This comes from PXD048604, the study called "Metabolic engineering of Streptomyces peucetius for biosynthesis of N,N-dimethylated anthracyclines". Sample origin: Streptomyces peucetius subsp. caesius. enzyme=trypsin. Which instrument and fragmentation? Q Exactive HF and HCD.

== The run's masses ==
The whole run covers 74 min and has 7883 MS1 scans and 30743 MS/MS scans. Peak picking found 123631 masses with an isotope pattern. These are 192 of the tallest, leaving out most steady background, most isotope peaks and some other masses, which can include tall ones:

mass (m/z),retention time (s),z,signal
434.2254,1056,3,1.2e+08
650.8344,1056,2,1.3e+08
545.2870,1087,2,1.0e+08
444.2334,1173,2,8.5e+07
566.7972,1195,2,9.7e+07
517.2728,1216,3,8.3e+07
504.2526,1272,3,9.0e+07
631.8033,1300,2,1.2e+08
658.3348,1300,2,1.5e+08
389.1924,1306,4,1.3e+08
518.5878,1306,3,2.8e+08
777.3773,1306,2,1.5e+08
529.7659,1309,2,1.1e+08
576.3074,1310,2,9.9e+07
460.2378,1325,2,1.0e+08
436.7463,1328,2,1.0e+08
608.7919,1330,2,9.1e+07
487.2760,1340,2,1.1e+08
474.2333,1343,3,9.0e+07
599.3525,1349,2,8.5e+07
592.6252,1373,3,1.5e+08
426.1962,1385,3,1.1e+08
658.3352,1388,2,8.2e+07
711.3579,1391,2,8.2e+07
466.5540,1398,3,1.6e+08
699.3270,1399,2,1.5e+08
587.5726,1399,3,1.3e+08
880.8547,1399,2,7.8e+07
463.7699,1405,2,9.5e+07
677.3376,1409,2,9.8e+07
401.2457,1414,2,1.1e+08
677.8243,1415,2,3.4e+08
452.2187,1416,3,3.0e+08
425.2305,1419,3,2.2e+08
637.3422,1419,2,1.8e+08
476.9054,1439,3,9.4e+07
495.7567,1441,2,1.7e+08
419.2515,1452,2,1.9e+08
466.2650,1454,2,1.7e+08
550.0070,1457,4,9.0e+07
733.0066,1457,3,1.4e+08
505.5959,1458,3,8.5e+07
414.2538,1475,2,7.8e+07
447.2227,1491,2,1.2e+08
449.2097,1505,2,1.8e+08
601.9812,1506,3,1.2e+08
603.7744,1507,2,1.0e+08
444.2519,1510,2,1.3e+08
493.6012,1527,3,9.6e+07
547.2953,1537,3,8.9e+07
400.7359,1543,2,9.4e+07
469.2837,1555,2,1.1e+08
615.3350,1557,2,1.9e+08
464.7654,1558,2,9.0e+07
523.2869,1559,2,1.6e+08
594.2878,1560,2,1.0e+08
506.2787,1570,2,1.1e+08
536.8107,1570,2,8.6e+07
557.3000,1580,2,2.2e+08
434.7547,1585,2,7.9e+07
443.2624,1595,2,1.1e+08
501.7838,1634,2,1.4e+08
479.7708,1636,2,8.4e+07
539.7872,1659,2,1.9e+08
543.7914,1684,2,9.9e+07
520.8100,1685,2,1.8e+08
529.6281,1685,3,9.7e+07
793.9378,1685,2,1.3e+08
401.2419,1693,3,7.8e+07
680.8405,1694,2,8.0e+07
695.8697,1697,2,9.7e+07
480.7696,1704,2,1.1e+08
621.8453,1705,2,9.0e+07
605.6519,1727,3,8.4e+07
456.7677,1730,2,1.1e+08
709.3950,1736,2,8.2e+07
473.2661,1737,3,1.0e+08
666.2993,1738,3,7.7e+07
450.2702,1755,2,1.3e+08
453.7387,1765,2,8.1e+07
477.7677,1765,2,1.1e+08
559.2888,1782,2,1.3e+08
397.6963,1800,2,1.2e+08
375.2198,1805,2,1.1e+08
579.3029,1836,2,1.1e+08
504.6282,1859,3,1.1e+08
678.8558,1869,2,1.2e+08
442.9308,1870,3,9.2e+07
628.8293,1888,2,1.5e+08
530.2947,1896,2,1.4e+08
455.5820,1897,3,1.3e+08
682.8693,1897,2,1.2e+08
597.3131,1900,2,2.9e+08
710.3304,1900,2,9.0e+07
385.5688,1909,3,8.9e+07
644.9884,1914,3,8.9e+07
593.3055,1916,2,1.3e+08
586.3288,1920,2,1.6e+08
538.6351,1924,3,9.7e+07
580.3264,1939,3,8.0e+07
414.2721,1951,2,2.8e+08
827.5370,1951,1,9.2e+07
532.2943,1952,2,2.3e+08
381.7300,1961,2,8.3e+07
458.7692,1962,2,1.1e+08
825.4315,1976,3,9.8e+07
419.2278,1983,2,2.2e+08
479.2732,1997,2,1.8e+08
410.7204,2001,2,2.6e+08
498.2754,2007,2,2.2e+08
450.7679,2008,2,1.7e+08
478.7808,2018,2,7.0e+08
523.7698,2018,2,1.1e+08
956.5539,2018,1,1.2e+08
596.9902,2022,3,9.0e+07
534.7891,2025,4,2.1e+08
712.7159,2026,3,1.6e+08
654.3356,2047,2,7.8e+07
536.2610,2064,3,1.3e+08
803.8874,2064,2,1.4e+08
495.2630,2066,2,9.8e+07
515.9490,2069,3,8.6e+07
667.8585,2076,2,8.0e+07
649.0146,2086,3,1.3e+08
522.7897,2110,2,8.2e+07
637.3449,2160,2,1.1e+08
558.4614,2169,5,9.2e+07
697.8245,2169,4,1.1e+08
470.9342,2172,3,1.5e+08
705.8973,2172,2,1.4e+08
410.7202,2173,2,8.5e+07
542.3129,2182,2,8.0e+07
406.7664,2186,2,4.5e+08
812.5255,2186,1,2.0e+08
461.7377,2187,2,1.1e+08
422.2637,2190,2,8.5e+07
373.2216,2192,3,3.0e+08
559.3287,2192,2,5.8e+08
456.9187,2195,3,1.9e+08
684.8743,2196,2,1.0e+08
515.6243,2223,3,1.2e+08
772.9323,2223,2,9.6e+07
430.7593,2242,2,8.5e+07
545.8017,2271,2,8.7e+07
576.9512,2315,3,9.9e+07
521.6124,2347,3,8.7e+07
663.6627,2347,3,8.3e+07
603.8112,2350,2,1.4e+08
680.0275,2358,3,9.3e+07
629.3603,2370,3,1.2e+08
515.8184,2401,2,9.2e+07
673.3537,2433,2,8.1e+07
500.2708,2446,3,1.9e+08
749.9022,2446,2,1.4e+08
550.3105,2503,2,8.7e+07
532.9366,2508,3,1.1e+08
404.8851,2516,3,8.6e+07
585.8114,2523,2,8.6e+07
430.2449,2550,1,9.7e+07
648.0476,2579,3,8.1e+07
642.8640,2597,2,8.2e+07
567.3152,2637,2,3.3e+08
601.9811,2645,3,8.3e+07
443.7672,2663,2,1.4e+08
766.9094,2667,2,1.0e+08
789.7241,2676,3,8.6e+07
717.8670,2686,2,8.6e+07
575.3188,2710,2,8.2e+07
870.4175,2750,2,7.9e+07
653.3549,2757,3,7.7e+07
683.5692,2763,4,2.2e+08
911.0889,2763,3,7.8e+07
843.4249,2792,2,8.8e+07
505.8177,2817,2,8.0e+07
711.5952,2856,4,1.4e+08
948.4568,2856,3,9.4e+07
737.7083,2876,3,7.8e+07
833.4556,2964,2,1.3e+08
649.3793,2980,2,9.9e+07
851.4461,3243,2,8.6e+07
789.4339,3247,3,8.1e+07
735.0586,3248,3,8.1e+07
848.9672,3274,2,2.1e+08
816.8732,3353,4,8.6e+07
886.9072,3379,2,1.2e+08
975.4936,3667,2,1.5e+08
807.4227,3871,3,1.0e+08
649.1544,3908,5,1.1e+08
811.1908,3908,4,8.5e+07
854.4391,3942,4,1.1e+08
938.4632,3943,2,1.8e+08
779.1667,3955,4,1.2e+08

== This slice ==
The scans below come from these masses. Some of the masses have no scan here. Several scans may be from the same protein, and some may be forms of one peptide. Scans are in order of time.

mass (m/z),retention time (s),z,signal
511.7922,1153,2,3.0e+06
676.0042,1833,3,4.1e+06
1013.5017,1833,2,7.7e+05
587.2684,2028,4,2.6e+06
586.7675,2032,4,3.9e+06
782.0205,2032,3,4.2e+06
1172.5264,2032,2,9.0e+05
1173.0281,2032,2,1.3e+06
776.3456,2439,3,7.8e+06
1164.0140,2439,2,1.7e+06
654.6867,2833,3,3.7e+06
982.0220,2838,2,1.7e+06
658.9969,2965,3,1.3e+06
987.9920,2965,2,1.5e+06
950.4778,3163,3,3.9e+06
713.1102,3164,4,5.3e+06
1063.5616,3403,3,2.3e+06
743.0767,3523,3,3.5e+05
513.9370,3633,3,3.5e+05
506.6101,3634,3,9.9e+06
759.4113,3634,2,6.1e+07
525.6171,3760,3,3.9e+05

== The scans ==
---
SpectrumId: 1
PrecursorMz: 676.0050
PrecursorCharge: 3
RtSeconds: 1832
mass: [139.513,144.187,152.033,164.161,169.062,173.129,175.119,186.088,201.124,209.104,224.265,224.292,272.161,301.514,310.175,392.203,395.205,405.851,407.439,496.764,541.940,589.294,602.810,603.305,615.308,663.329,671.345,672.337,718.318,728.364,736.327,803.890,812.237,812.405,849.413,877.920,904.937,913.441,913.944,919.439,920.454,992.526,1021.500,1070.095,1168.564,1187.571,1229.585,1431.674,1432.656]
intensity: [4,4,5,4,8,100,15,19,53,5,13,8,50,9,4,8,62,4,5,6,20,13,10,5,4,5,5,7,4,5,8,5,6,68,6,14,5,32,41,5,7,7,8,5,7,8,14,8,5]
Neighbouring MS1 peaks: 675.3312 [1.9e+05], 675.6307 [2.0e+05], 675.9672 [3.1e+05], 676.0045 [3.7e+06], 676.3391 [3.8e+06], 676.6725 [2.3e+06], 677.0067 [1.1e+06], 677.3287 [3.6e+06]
Fragment ions: 173.129 a2, 175.119 y1, 186.088 int AN, 201.124 b2, 272.161 b3, 395.205 y3, 496.764 y9++, 602.810 y11++, 671.345 y12++, 672.337 b13-NH3++, 728.364 y13++, 803.890 y15-NH3++, 812.405 y15++, 877.920 y16++, 904.937 y17-NH3++, 913.441 y17++, 913.944 y17++ isotope, 919.439 b9, 992.526 y9, 1187.571 y11-NH3
Match: TVAMPANHPDRVAGVDYGR (very high)

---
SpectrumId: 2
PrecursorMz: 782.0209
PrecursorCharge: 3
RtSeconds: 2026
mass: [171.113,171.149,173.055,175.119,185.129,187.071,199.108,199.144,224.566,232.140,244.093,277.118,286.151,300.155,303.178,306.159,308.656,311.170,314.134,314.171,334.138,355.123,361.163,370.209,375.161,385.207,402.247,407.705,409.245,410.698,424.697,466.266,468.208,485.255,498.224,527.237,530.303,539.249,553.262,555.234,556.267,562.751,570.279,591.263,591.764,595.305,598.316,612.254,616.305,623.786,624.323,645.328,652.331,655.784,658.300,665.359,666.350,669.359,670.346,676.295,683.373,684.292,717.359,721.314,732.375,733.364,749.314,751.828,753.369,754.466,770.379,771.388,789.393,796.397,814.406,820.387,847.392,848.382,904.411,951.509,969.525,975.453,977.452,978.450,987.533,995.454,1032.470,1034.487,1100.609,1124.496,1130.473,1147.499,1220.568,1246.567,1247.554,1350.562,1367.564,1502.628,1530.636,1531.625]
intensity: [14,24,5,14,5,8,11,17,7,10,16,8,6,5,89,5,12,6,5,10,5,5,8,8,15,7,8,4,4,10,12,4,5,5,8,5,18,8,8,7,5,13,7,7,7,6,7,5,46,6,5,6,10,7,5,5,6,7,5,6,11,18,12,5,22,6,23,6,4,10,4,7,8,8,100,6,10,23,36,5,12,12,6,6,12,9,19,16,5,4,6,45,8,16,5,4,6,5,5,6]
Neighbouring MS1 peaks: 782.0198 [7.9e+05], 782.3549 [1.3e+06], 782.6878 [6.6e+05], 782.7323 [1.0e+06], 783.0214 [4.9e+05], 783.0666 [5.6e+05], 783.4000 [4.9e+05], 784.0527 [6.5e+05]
Fragment ions: 171.113 int LG, 175.119 y1, 187.071 int EG, 199.108 int PT, 244.093 int DQ, 277.118 int FE, 286.151 y2-NH3, 300.155 int TPT, 303.178 y2, 308.656 y5++, 314.134 int PTD, 334.138 int FEG, 375.161 b7++, 407.705 y7++, 424.697 b8++, 498.224 b9++, 527.237 a5, 555.234 b5, 562.751 b10++, 591.263 b11++, 591.764 b11++ isotope, 612.254 b6, 616.305 y5, 655.784 b12++, 684.292 b13++, 717.359 y6, 749.314 b7, 796.397 y7-H2O, 814.406 y7, 820.387 a8, 848.382 b8, 995.454 b9, 1034.487 y9, 1124.496 b10, 1220.568 y11, 1367.564 b13, 1530.636 b14
Match: C[+57.0215]GSHLGHVFEGEGYPTPTDQR (very high)
Source protein: peptide-methionine (R)-S-oxide reductase (msrB, A0ABY6IHJ4)

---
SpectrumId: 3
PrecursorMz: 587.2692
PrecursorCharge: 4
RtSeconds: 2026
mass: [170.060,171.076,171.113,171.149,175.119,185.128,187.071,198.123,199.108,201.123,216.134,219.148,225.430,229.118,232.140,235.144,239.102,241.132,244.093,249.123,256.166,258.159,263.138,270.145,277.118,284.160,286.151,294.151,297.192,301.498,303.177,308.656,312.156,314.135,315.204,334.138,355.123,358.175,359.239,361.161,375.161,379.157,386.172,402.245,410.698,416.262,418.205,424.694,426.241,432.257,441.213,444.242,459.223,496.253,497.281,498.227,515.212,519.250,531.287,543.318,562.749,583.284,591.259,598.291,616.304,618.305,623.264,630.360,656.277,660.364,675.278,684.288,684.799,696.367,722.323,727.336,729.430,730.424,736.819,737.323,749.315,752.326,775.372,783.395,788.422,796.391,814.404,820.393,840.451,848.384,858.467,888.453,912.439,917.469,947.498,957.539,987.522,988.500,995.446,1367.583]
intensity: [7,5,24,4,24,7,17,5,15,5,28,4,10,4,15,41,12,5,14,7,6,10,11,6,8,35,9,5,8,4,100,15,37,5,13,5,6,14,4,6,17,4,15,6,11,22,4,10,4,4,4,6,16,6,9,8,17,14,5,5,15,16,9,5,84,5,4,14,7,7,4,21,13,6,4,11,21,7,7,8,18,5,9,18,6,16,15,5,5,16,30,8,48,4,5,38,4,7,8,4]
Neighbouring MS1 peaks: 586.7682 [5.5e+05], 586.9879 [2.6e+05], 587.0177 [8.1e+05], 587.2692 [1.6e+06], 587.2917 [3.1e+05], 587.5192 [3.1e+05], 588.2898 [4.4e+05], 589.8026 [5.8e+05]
Fragment ions: 175.119 y1, 244.093 int GEG, 286.151 y2-NH3, 303.177 y2, 308.656 y5++, 314.135 int PTD, 334.138 int FEG, 375.161 b7++, 418.205 y3, 424.694 b8++, 459.223 int YPTP, 498.227 b9++, 519.250 y4, 562.749 b10++, 591.259 b11++, 598.291 y5-H2O, 616.304 y5, 675.278 b13-H2O++, 684.288 b13++, 749.315 b7, 796.391 y7-H2O, 814.404 y7, 820.393 a8, 848.384 b8, 995.446 b9, 1367.583 b13
Match: C[+57.0215]GSHLGHVFEGEGYPTPTDQR as its M+2 isotope (very high)
Source protein: peptide-methionine (R)-S-oxide reductase (msrB, A0ABY6IHJ4)

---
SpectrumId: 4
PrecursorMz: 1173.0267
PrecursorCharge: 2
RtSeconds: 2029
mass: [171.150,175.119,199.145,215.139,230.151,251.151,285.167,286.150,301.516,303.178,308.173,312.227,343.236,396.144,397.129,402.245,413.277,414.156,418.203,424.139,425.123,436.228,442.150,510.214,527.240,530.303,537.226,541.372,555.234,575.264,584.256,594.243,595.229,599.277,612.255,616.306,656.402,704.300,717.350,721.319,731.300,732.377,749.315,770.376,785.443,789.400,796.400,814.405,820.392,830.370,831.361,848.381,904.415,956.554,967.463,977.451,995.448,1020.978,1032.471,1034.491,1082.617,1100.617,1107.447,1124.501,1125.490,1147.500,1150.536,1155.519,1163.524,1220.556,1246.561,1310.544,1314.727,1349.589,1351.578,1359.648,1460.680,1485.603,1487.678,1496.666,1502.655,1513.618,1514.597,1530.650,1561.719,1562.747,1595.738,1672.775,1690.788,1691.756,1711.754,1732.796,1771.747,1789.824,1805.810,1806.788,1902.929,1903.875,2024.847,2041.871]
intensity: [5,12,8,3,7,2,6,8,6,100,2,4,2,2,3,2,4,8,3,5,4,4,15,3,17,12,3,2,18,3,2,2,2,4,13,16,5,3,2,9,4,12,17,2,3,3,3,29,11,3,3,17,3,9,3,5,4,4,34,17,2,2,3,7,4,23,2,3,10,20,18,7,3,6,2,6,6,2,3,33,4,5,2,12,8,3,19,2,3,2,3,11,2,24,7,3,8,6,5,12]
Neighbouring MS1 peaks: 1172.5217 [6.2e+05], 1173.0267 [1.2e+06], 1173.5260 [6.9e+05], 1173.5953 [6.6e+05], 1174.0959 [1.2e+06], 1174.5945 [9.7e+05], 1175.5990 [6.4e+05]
Fragment ions: 175.119 y1, 251.151 int HL, 285.167 y2-H2O, 286.150 y2-NH3, 303.178 y2, 308.173 int HLG, 414.156 a4, 418.203 y3, 424.139 b4-H2O, 442.150 b4, 527.240 a5, 537.226 b5-H2O, 555.234 b5, 594.243 b6-H2O, 599.277 y5-NH3, 612.255 b6, 616.306 y5, 717.350 y6, 721.319 a7, 731.300 b7-H2O, 749.315 b7, 796.400 y7-H2O, 814.405 y7, 820.392 a8, 830.370 b8-H2O, 848.381 b8, 967.463 a9, 995.448 b9, 1034.491 y9, 1124.501 b10, 1163.524 y10, 1220.556 y11, 1310.544 b12, 1349.589 y12, 1496.666 y13, 1502.655 a14, 1530.650 b14, 1595.738 y14, 1732.796 y15, 1789.824 y16, 2041.871 b19
Match: C[+57.0215]GSHLGHVFEGEGYPTPTDQR as its M+1 isotope (very high)
Source protein: peptide-methionine (R)-S-oxide reductase (msrB, A0ABY6IHJ4)

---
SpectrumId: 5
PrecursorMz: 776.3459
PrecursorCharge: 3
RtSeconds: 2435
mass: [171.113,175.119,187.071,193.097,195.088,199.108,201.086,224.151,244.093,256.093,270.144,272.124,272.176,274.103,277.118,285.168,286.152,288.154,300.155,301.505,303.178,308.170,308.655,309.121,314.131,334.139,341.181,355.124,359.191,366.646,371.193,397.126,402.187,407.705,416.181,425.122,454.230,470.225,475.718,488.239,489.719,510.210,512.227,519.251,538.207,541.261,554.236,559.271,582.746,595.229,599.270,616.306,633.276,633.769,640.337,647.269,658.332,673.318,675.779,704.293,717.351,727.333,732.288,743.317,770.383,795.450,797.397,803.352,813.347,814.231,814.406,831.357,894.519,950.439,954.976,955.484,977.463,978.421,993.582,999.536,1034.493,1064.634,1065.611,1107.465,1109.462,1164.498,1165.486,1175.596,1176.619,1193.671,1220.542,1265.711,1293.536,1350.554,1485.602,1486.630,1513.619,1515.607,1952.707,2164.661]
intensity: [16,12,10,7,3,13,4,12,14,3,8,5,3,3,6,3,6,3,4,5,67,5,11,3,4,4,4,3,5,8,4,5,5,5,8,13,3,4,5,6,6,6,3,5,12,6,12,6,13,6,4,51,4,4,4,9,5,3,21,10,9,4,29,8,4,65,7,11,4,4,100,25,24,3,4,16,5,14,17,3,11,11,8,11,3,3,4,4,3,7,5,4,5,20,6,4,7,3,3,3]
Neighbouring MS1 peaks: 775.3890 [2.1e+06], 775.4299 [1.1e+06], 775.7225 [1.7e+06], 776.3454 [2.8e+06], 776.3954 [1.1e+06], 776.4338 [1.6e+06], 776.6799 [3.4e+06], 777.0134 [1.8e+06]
Against scan 2, the neutral mass is about 17.02 Da lighter. Shared peaks include scan 2's y2, y5, y5++, y6, y7, y7++, y9 and y11. Shifted by that mass, divided by the ion's charge: that scan's b5 to 538.207, b6 to 595.229, b7 to 732.288, b7++ to 366.646, b8 to 831.357.
Fragment ions: 171.113 int LG, 175.119 y1, 187.071 int EG, 195.088 int GH, 199.108 int PT, 244.093 int DQ, 277.118 int FE, 285.168 y2-H2O, 286.152 y2-NH3, 300.155 int TPT, 303.178 y2, 308.170 int HLG, 308.655 y5++, 334.139 int FEG, 366.646 b7++, 397.126 a4, 407.705 y7++, 416.181 b8++, 425.122 b4, 489.719 b9++, 510.210 a5, 519.251 y4, 538.207 b5, 554.236 b10++, 582.746 b11++, 595.229 b6, 599.270 y5-NH3, 616.306 y5, 647.269 b12++, 675.779 b13++, 704.293 a7, 717.351 y6, 732.288 b7, 813.347 b8-H2O, 814.406 y7, 831.357 b8, 977.463 y8, 978.421 b9, 1034.493 y9, 1107.465 b10, 1164.498 b11, 1220.542 y11, 1293.536 b12, 1350.554 b13, 1513.619 b14
Match: C[+39.9949]GSHLGHVFEGEGYPTPTDQR (moderate)
Source protein: peptide-methionine (R)-S-oxide reductase (msrB, A0ABY6IHJ4), if the peptide is right

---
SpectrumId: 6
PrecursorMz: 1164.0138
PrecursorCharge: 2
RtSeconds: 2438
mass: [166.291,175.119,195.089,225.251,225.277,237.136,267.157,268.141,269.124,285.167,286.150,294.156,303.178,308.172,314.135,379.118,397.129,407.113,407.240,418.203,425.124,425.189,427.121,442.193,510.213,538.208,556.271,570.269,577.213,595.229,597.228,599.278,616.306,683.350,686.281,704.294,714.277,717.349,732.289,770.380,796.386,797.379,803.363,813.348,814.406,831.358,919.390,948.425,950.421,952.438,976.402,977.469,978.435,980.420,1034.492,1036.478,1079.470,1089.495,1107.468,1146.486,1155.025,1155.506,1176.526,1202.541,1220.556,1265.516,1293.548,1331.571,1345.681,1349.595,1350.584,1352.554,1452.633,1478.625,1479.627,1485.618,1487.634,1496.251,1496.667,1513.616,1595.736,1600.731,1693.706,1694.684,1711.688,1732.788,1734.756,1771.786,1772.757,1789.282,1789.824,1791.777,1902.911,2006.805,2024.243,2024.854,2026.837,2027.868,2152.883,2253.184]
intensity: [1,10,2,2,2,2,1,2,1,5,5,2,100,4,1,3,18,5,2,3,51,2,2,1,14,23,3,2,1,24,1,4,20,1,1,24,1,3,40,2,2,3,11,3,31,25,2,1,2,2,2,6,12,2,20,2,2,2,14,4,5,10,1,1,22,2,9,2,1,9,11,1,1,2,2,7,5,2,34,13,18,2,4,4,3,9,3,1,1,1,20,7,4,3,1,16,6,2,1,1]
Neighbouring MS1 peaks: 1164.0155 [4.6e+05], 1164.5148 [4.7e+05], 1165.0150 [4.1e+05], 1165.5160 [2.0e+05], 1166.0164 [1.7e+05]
Compared with scan 2, this peptide measures about 17.03 Da lighter. The peaks in common include that scan's y1, y2, y5, y6, y7, y9 and y11. Shifted by that mass: scan 2's b5 to 538.208, b6 to 595.229, b7 to 732.289, b8 to 831.358, b9 to 978.435.
Fragment ions: 175.119 y1, 195.089 int GH, 237.136 int HV, 285.167 y2-H2O, 286.150 y2-NH3, 294.156 int GHV, 303.178 y2, 308.172 int HLG, 314.135 int PTD, 397.129 a4, 407.113 b4-H2O, 407.240 int LGHV, 418.203 y3, 425.124 b4, 442.193 int PTDQ, 510.213 a5, 538.208 b5, 577.213 b6-H2O, 595.229 b6, 599.278 y5-NH3, 616.306 y5, 704.294 a7, 714.277 b7-H2O, 717.349 y6, 732.289 b7, 797.379 y7-NH3, 803.363 a8, 813.348 b8-H2O, 814.406 y7, 831.358 b8, 977.469 y8, 978.435 b9, 1034.492 y9, 1079.470 a10, 1107.468 b10, 1146.486 b11-H2O, 1155.506 parent-NH3++, 1202.541 y11-H2O, 1220.556 y11, 1349.595 y12, 1479.627 y13-NH3, 1485.618 a14, 1496.667 y13, 1513.616 b14, 1595.736 y14, 1693.706 b16-H2O, 1732.788 y15, 1789.824 y16, 1902.911 y17, 2024.854 b19
Match: C[+39.9949]GSHLGHVFEGEGYPTPTDQR (moderate)
Source protein: peptide-methionine (R)-S-oxide reductase (msrB, A0ABY6IHJ4), if the peptide is right

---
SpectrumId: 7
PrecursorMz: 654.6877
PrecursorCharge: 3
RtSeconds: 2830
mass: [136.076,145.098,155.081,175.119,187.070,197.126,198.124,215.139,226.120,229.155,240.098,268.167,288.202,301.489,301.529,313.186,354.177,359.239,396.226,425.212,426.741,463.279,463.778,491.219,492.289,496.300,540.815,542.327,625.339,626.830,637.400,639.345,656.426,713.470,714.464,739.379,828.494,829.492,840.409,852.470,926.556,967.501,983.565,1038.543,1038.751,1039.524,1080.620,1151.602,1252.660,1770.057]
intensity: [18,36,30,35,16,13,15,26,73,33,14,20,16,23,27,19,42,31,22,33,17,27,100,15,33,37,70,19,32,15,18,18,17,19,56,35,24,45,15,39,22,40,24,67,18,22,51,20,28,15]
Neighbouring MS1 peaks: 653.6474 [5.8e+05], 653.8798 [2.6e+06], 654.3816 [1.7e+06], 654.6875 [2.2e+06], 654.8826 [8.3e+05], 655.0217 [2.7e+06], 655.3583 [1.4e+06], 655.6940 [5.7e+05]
Fragment ions: 145.098 a2, 155.081 b2-H2O, 175.119 y1, 288.202 y2, 313.186 int QAI, 354.177 int PQQ, 359.239 y3, 425.212 int APQQ, 426.741 y7++, 496.300 y4, 625.339 y5, 626.830 y11++, 639.345 int PQQAIT, 739.379 y6, 852.470 y7, 967.501 y8, 1038.543 y9, 1151.602 y10, 1252.660 y11
Match: TAPQQAITLADLNEHALR (very high)

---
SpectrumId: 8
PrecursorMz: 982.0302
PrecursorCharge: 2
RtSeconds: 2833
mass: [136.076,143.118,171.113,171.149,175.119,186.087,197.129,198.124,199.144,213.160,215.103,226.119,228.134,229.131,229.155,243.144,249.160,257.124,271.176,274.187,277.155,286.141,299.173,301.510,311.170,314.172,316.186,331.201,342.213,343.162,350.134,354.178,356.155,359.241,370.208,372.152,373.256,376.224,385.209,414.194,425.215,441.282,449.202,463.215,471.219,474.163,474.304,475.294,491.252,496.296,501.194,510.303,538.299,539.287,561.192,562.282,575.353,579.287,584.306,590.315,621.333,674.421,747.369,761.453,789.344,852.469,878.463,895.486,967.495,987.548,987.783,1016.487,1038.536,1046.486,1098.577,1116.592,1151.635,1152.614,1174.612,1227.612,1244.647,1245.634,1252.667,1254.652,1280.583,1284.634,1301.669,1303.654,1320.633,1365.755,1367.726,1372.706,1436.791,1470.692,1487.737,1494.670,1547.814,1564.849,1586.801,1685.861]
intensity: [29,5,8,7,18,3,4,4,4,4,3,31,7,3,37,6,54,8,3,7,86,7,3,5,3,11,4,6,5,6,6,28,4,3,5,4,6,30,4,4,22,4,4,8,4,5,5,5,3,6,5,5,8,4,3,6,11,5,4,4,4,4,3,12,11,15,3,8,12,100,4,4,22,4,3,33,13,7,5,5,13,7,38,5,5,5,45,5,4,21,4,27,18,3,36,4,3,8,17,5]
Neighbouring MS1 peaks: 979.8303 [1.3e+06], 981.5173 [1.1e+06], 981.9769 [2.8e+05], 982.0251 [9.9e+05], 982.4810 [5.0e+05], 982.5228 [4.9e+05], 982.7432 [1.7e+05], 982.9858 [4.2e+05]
Fragment ions: 175.119 y1, 271.176 y2-NH3, 342.213 y3-NH3, 359.241 y3, 496.296 y4, 579.287 b6-H2O, 852.469 y7, 895.486 y16++, 967.495 y8, 1038.536 y9, 1252.667 y11, 1365.755 y12, 1436.791 y13, 1547.814 y14-NH3, 1564.849 y14, 1586.801 b15-NH3
Match: TAPQQAITLADLNEHALR as its M+1 isotope (very high)

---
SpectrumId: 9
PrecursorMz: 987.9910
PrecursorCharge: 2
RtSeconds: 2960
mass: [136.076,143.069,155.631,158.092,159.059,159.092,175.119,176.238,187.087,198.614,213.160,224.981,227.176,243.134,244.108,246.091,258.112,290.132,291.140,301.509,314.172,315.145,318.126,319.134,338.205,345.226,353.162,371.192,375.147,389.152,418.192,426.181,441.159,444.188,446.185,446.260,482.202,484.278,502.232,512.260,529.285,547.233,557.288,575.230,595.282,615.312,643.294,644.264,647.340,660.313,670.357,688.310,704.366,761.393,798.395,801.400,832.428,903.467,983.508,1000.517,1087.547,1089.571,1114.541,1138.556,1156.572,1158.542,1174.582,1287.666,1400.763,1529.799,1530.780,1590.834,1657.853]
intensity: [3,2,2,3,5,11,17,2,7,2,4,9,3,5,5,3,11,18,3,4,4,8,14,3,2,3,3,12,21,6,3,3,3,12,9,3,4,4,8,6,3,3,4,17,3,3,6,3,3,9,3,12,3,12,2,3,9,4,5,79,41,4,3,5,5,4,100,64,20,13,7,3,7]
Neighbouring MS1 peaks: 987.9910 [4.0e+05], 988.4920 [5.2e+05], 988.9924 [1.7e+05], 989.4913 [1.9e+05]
Fragment ions: 158.092 y1-NH3, 159.092 W immonium, 175.119 y1, 227.176 int II, 243.134 int EI, 244.108 int WG, 290.132 a2, 314.172 int AEI, 315.145 int WGA, 318.126 b2, 345.226 y3, 371.192 int GAEI, 375.147 b3, 418.192 a4, 444.188 int WGAE, 446.185 b4, 547.233 a5, 575.230 b5, 647.340 y6, 660.313 a6, 688.310 b6, 704.366 y7, 761.393 y8, 801.400 b7, 832.428 y9, 903.467 y10, 983.508 y11-NH3, 1000.517 y11, 1087.547 y12, 1156.572 y13-H2O, 1174.582 y13, 1287.666 y14, 1400.763 y15, 1529.799 y16, 1657.853 y18
Match: MWGAEIISSPAAGGSNTAVR (very high)

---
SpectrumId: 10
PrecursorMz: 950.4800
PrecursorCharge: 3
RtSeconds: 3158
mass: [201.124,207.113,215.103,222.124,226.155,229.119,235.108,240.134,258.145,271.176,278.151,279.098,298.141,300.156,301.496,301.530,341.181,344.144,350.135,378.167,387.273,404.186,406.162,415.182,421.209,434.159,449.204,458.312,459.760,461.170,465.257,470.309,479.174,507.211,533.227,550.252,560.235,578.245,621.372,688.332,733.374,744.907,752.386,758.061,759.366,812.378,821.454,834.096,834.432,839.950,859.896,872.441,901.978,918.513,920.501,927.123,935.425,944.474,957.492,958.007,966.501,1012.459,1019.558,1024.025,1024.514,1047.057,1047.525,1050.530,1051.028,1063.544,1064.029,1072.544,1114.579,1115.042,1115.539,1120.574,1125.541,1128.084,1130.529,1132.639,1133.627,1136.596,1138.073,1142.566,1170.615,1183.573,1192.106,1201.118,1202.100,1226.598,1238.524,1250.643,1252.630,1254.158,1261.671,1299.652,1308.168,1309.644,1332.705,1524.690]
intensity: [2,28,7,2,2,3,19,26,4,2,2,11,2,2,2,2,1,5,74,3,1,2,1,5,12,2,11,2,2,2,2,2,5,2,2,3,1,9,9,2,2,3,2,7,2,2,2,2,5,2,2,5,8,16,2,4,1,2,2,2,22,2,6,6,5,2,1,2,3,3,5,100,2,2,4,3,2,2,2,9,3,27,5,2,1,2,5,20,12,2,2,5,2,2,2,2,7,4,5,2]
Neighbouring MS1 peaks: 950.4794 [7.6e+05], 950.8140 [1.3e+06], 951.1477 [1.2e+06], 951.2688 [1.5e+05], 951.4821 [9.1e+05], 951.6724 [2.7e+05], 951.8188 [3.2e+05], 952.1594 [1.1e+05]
Fragment ions: 201.124 int VE-CO, 207.113 a2, 215.103 int DV, 226.155 int KP, 229.119 int VE, 235.108 b2, 240.134 int EK-H2O, 258.145 int EK, 271.176 y2-NH3, 279.098 int YD, 298.141 int PAE, 341.181 int KPD, 344.144 int DVE, 350.135 b3, 378.167 int YDV, 387.273 y3, 421.209 a4, 449.204 b4, 458.312 y4, 459.760 y8++, 507.211 int YDVE, 550.252 a5, 560.235 b5-H2O, 578.245 b5, 621.372 y5, 688.332 b6-H2O, 733.374 y6-NH3, 744.907 y13++, 759.366 b12++, 821.454 y7, 834.096 y21+++, 834.432 y21+++ isotope, 872.441 y22+++, 901.978 y15++, 918.513 y8, 944.474 parent-H2O+++, 957.492 y16-H2O++, 958.007 y16-NH3++, 966.501 y16++, 1019.558 y9, 1024.025 y17++, 1063.544 y18-H2O++, 1064.029 y18-NH3++, 1072.544 y18++, 1115.042 b19++, 1115.539 b19++ isotope, 1128.084 y19-NH3++, 1132.639 y10, 1136.596 y19++, 1192.106 y20-H2O++, 1201.118 y20++, 1250.643 y21++, 1261.671 y11, 1299.652 y22-NH3++, 1308.168 y22++, 1332.705 y12
Match: AYDVEKPDEQWRAELTPAEYAVLR (very high)
Source protein: peptide-methionine (R)-S-oxide reductase (msrB, A0ABY6IHJ4)

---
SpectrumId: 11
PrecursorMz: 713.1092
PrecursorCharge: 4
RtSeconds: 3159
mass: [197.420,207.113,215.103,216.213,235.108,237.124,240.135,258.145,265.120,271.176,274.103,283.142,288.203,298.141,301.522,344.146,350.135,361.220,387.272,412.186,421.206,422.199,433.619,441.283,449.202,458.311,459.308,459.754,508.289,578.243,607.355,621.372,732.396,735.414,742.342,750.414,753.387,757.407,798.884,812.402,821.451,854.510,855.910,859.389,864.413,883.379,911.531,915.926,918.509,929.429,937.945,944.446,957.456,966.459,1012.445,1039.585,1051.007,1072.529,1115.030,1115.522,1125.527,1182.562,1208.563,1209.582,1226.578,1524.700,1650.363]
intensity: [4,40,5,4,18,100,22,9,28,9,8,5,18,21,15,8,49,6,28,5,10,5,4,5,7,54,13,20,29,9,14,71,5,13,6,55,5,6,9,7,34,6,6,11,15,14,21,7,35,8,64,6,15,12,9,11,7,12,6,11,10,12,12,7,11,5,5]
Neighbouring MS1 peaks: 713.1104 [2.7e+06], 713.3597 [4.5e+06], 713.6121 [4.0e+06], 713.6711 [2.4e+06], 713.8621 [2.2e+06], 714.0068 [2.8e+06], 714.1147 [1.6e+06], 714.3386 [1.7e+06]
The same neutral mass as scan 10, in a different charge state and at about the same time. Shared peaks include that scan's b19++, y3, y4, y5, y7, y8, y8++ and y18++.
Fragment ions: 207.113 a2, 215.103 int DV, 235.108 b2, 240.135 int EK-H2O, 258.145 int EK, 271.176 y2-NH3, 288.203 y2, 298.141 int PAE, 344.146 int DVE, 350.135 b3, 387.272 y3, 421.206 a4, 441.283 y4-NH3, 449.202 b4, 458.311 y4, 459.754 y8++, 578.243 b5, 621.372 y5, 732.396 y6-H2O, 750.414 y6, 821.451 y7, 859.389 b14++, 915.926 b15++, 918.509 y8, 957.456 b16-H2O++, 966.459 b16++, 1072.529 y18++, 1115.030 b19++
Match: AYDVEKPDEQWRAELTPAEYAVLR (very high)
Source protein: peptide-methionine (R)-S-oxide reductase (msrB, A0ABY6IHJ4)

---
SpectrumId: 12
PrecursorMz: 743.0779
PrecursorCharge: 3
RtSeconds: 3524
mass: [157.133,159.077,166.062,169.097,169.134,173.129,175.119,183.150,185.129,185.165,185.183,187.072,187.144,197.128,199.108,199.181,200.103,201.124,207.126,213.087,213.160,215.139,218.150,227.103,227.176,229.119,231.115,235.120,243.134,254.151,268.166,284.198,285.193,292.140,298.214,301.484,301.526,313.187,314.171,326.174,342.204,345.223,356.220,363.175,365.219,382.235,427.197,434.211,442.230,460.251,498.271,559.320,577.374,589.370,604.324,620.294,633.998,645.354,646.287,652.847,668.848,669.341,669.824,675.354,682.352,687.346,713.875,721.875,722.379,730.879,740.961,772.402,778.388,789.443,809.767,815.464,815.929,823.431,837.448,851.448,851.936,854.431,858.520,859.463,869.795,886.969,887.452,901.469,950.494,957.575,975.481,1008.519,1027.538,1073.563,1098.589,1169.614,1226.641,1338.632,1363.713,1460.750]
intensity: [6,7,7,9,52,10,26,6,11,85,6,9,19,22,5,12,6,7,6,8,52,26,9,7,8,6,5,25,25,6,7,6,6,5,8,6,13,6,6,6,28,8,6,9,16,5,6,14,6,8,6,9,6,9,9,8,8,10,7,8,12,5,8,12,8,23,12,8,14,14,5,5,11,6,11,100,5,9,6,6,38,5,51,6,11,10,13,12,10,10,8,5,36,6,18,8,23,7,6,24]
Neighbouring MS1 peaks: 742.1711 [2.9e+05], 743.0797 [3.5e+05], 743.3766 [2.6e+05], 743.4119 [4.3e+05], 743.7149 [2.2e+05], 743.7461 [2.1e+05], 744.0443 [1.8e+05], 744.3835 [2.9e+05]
Fragment ions: 175.119 y1, 185.165 a2, 200.103 int AAG, 213.160 b2, 268.166 int GLP, 292.140 int PHG, 313.187 int LAAG, 314.171 int ELA, 342.204 b3, 356.220 int LEL, 589.370 y5, 682.352 y13++, 721.875 y14-H2O++, 730.879 y14++, 815.464 y7, 815.929 y16++, 851.448 y17++, 886.969 y18++, 1027.538 y9, 1098.589 y10, 1169.614 y11, 1226.641 y12, 1363.713 y13, 1460.750 y14
Match: VLELAAGLPHGAAPDPETLLSR (very high)

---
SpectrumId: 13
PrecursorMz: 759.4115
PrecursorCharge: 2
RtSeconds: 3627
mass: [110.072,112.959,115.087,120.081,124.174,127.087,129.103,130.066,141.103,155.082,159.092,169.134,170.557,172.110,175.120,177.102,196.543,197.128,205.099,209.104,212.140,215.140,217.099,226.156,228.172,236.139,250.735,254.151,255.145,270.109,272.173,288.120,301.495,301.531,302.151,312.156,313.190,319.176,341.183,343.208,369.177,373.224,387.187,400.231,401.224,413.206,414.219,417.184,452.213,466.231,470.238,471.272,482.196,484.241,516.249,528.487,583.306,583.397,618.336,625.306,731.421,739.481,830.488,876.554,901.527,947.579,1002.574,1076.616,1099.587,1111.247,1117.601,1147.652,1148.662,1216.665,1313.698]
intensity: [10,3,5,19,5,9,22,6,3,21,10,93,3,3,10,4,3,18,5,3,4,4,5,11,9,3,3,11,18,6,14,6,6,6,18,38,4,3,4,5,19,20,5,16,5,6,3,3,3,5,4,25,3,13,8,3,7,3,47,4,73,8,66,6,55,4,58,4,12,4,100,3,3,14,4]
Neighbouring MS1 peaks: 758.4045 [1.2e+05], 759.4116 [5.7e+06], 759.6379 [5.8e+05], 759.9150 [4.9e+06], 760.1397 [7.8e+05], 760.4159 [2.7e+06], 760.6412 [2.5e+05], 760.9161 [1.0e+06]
Fragment ions: 120.081 F immonium, 127.087 int GP-CO, 155.082 int GP, 169.134 int PV-CO, 175.120 y1, 177.102 a2, 197.128 int PV, 205.099 b2, 254.151 int GPV, 255.145 y2-NH3, 270.109 int DTA-H2O, 272.173 y2, 288.120 int DTA, 302.151 b3, 312.156 int PVD, 343.208 y3, 369.177 int GPVD, 373.224 a4, 387.187 int VDTA, 400.231 y4, 401.224 b4, 413.206 int PVDT, 471.272 y5, 484.241 int PVDTA, 516.249 b5, 583.306 int PVDTAV, 618.336 y6, 731.421 y7, 830.488 y8, 901.527 y9, 1002.574 y10, 1099.587 y11-H2O, 1117.601 y11, 1216.665 y12
Match: FGPVDTAVLFAGAPR (very high)

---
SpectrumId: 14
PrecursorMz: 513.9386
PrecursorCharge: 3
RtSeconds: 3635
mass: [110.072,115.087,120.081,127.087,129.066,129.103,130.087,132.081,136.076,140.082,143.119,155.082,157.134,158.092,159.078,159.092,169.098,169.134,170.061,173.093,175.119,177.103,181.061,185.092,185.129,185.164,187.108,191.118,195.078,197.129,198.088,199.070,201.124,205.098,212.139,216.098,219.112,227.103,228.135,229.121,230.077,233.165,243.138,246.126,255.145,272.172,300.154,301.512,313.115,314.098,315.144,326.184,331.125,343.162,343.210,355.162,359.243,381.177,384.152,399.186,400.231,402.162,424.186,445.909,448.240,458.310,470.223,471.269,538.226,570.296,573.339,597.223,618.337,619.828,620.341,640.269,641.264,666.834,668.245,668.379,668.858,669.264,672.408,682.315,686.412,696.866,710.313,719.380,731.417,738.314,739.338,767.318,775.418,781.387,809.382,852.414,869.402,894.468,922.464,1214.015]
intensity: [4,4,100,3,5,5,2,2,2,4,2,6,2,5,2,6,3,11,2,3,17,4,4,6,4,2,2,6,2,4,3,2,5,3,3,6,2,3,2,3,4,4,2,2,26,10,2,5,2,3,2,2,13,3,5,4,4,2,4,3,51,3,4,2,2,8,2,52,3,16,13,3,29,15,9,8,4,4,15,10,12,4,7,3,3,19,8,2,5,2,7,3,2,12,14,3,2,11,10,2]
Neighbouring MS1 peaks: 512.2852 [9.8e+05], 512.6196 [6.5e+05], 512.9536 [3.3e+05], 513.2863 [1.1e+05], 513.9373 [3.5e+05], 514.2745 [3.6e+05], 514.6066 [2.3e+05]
Relative to scan 13, this peptide measures about 21.99 Da heavier. Shared peaks include scan 13's b2, y1, y2, y3, y4, y5, y6 and y7. Moved by the same mass: scan 13's b5 to 538.226.
Fragment ions: 120.081 F immonium, 127.087 int GP-CO, 129.066 int AG, 155.082 int GP, 158.092 y1-NH3, 169.098 int AP, 169.134 int PV-CO, 173.093 int TA, 175.119 y1, 177.103 a2, 191.118 int FA-CO, 197.129 int PV, 205.098 b2, 219.112 int FA, 255.145 y2-NH3, 272.172 y2, 326.184 y3-NH3, 343.210 y3, 400.231 y4, 445.909 y13+++, 471.269 y5, 538.226 b5, 570.296 y11++, 618.337 y6, 619.828 y12++, 682.315 a7, 696.866 y14++, 710.313 b7, 731.417 y7, 781.387 a8, 809.382 b8, 894.468 a9, 922.464 b9
Match: FGPVDTAVLFAGAPR with a sodium ion in place of a proton (+21.982 Da); the site is not settled (high)

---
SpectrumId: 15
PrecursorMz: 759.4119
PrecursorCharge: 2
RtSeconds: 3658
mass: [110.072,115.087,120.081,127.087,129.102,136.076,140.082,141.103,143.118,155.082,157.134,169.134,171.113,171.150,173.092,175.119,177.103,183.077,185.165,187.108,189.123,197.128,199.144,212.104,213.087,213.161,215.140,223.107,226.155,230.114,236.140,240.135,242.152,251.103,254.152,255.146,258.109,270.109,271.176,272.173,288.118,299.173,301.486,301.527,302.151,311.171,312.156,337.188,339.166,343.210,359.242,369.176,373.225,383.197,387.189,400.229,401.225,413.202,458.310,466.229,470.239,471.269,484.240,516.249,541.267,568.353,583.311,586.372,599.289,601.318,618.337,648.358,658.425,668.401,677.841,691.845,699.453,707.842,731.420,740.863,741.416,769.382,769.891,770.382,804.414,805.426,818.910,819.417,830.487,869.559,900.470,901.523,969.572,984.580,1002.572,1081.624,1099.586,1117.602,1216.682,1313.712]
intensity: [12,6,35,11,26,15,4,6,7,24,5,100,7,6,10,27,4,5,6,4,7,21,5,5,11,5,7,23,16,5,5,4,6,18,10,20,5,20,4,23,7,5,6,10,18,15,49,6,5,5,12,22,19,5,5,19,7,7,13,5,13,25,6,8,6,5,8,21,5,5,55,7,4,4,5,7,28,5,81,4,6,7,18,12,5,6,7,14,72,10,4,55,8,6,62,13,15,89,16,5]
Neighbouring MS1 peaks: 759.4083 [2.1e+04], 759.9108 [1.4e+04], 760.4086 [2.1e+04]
The same precursor as scan 13. Recurring here: that scan's y5, y6, y7, y8, y9, y10, y11 and y12.
Fragment ions: 120.081 F immonium, 127.087 int GP-CO, 143.118 int AV-CO, 155.082 int GP, 169.134 int PV-CO, 171.113 int AV, 173.092 int TA, 175.119 y1, 177.103 a2, 185.165 int VL-CO, 197.128 int PV, 213.161 int VL, 254.152 int GPV, 255.146 y2-NH3, 270.109 int DTA-H2O, 272.173 y2, 288.118 int DTA, 302.151 b3, 312.156 int PVD, 343.210 y3, 369.176 int GPVD, 373.225 a4, 383.197 y4-NH3, 387.189 int VDTA, 400.229 y4, 401.225 b4, 413.202 int PVDT, 471.269 y5, 484.240 int PVDTA, 516.249 b5, 583.311 int PVDTAV, 599.289 b6-H2O, 601.318 y6-NH3, 618.337 y6, 648.358 y13-H2O++, 731.420 y7, 769.382 b8-H2O, 830.487 y8, 900.470 b9, 901.523 y9, 984.580 y10-H2O, 1002.572 y10, 1099.586 y11-H2O, 1117.602 y11, 1216.682 y12, 1313.712 y13
Match: FGPVDTAVLFAGAPR (very high)

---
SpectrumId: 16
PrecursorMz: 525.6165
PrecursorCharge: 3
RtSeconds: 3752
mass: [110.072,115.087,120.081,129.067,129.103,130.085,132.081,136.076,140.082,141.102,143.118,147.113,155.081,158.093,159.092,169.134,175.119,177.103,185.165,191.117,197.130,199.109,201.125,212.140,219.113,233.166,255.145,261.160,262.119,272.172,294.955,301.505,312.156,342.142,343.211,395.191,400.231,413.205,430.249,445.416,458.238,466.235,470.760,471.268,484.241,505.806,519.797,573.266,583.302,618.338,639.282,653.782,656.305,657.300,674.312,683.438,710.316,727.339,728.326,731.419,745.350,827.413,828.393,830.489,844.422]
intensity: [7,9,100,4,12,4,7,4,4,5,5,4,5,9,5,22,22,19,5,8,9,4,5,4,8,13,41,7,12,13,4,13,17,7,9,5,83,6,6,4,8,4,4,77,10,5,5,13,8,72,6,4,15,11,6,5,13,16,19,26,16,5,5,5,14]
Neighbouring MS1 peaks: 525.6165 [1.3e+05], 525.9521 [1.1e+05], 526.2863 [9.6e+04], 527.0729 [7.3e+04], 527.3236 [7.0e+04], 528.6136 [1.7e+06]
Compared with scan 15, the neutral mass is about 57.02 Da heavier. Shared peaks include scan 15's y1, y2, y3, y4, y5, y6, y7 and y8. Shifted by that mass: scan 15's b4 to 458.238, b5 to 573.266.
Fragment ions: 120.081 F immonium, 129.067 int AG, 155.081 int GP, 158.093 y1-NH3, 169.134 int PV-CO, 175.119 y1, 177.103 a1, 191.117 int FA-CO, 197.130 int PV, 219.113 int FA, 233.166 int LF-CO, 255.145 y2-NH3, 261.160 int LF, 262.119 b2, 272.172 y2, 312.156 int PVD, 343.211 y3, 400.231 y4, 413.205 int PVDT, 458.238 b4, 471.268 y5, 484.241 int PVDTA, 573.266 b5, 618.338 y6, 656.305 b6-H2O, 674.312 b6, 727.339 b7-H2O, 731.419 y7, 745.350 b7, 830.489 y8, 844.422 b8
Match: [+57.0215]-FGPVDTAVLFAGAPR (moderate)

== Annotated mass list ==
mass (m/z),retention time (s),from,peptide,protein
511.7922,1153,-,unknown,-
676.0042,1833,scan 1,TVAMPANHPDRVAGVDYGR,-
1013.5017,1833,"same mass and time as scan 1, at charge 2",TVAMPANHPDRVAGVDYGR,-
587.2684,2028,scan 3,C[+57.0215]GSHLGHVFEGEGYPTPTDQR as its M+2 isotope,msrB
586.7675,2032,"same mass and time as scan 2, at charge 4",C[+57.0215]GSHLGHVFEGEGYPTPTDQR,msrB
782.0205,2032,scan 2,C[+57.0215]GSHLGHVFEGEGYPTPTDQR,msrB
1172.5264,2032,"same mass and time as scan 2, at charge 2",C[+57.0215]GSHLGHVFEGEGYPTPTDQR,msrB
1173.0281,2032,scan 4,C[+57.0215]GSHLGHVFEGEGYPTPTDQR as its M+1 isotope,msrB
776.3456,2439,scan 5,C[+39.9949]GSHLGHVFEGEGYPTPTDQR (uncertain),"msrB, if the peptide is right"
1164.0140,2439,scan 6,C[+39.9949]GSHLGHVFEGEGYPTPTDQR (uncertain),"msrB, if the peptide is right"
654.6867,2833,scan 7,TAPQQAITLADLNEHALR,-
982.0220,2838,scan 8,TAPQQAITLADLNEHALR as its M+1 isotope,-
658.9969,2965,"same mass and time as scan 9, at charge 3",MWGAEIISSPAAGGSNTAVR,-
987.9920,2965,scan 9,MWGAEIISSPAAGGSNTAVR,-
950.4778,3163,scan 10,AYDVEKPDEQWRAELTPAEYAVLR,msrB
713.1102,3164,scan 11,AYDVEKPDEQWRAELTPAEYAVLR,msrB
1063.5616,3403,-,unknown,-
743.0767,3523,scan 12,VLELAAGLPHGAAPDPETLLSR,-
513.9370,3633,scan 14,"FGPVDTAVLFAGAPR and a sodium ion in place of a proton (+21.982 Da), position not fixed by the fragments",-
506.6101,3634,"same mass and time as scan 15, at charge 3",FGPVDTAVLFAGAPR,-
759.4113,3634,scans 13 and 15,FGPVDTAVLFAGAPR,-
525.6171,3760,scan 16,[+57.0215]-FGPVDTAVLFAGAPR (uncertain),-

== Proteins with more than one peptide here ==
- Scans 2, 3, 4, 10 and 11: 2 peptides of peptide-methionine (R)-S-oxide reductase (msrB, A0ABY6IHJ4). These scans cover residues 2-25 and 100-120 of its 135 residues. Scans 5 and 6 may belong here too.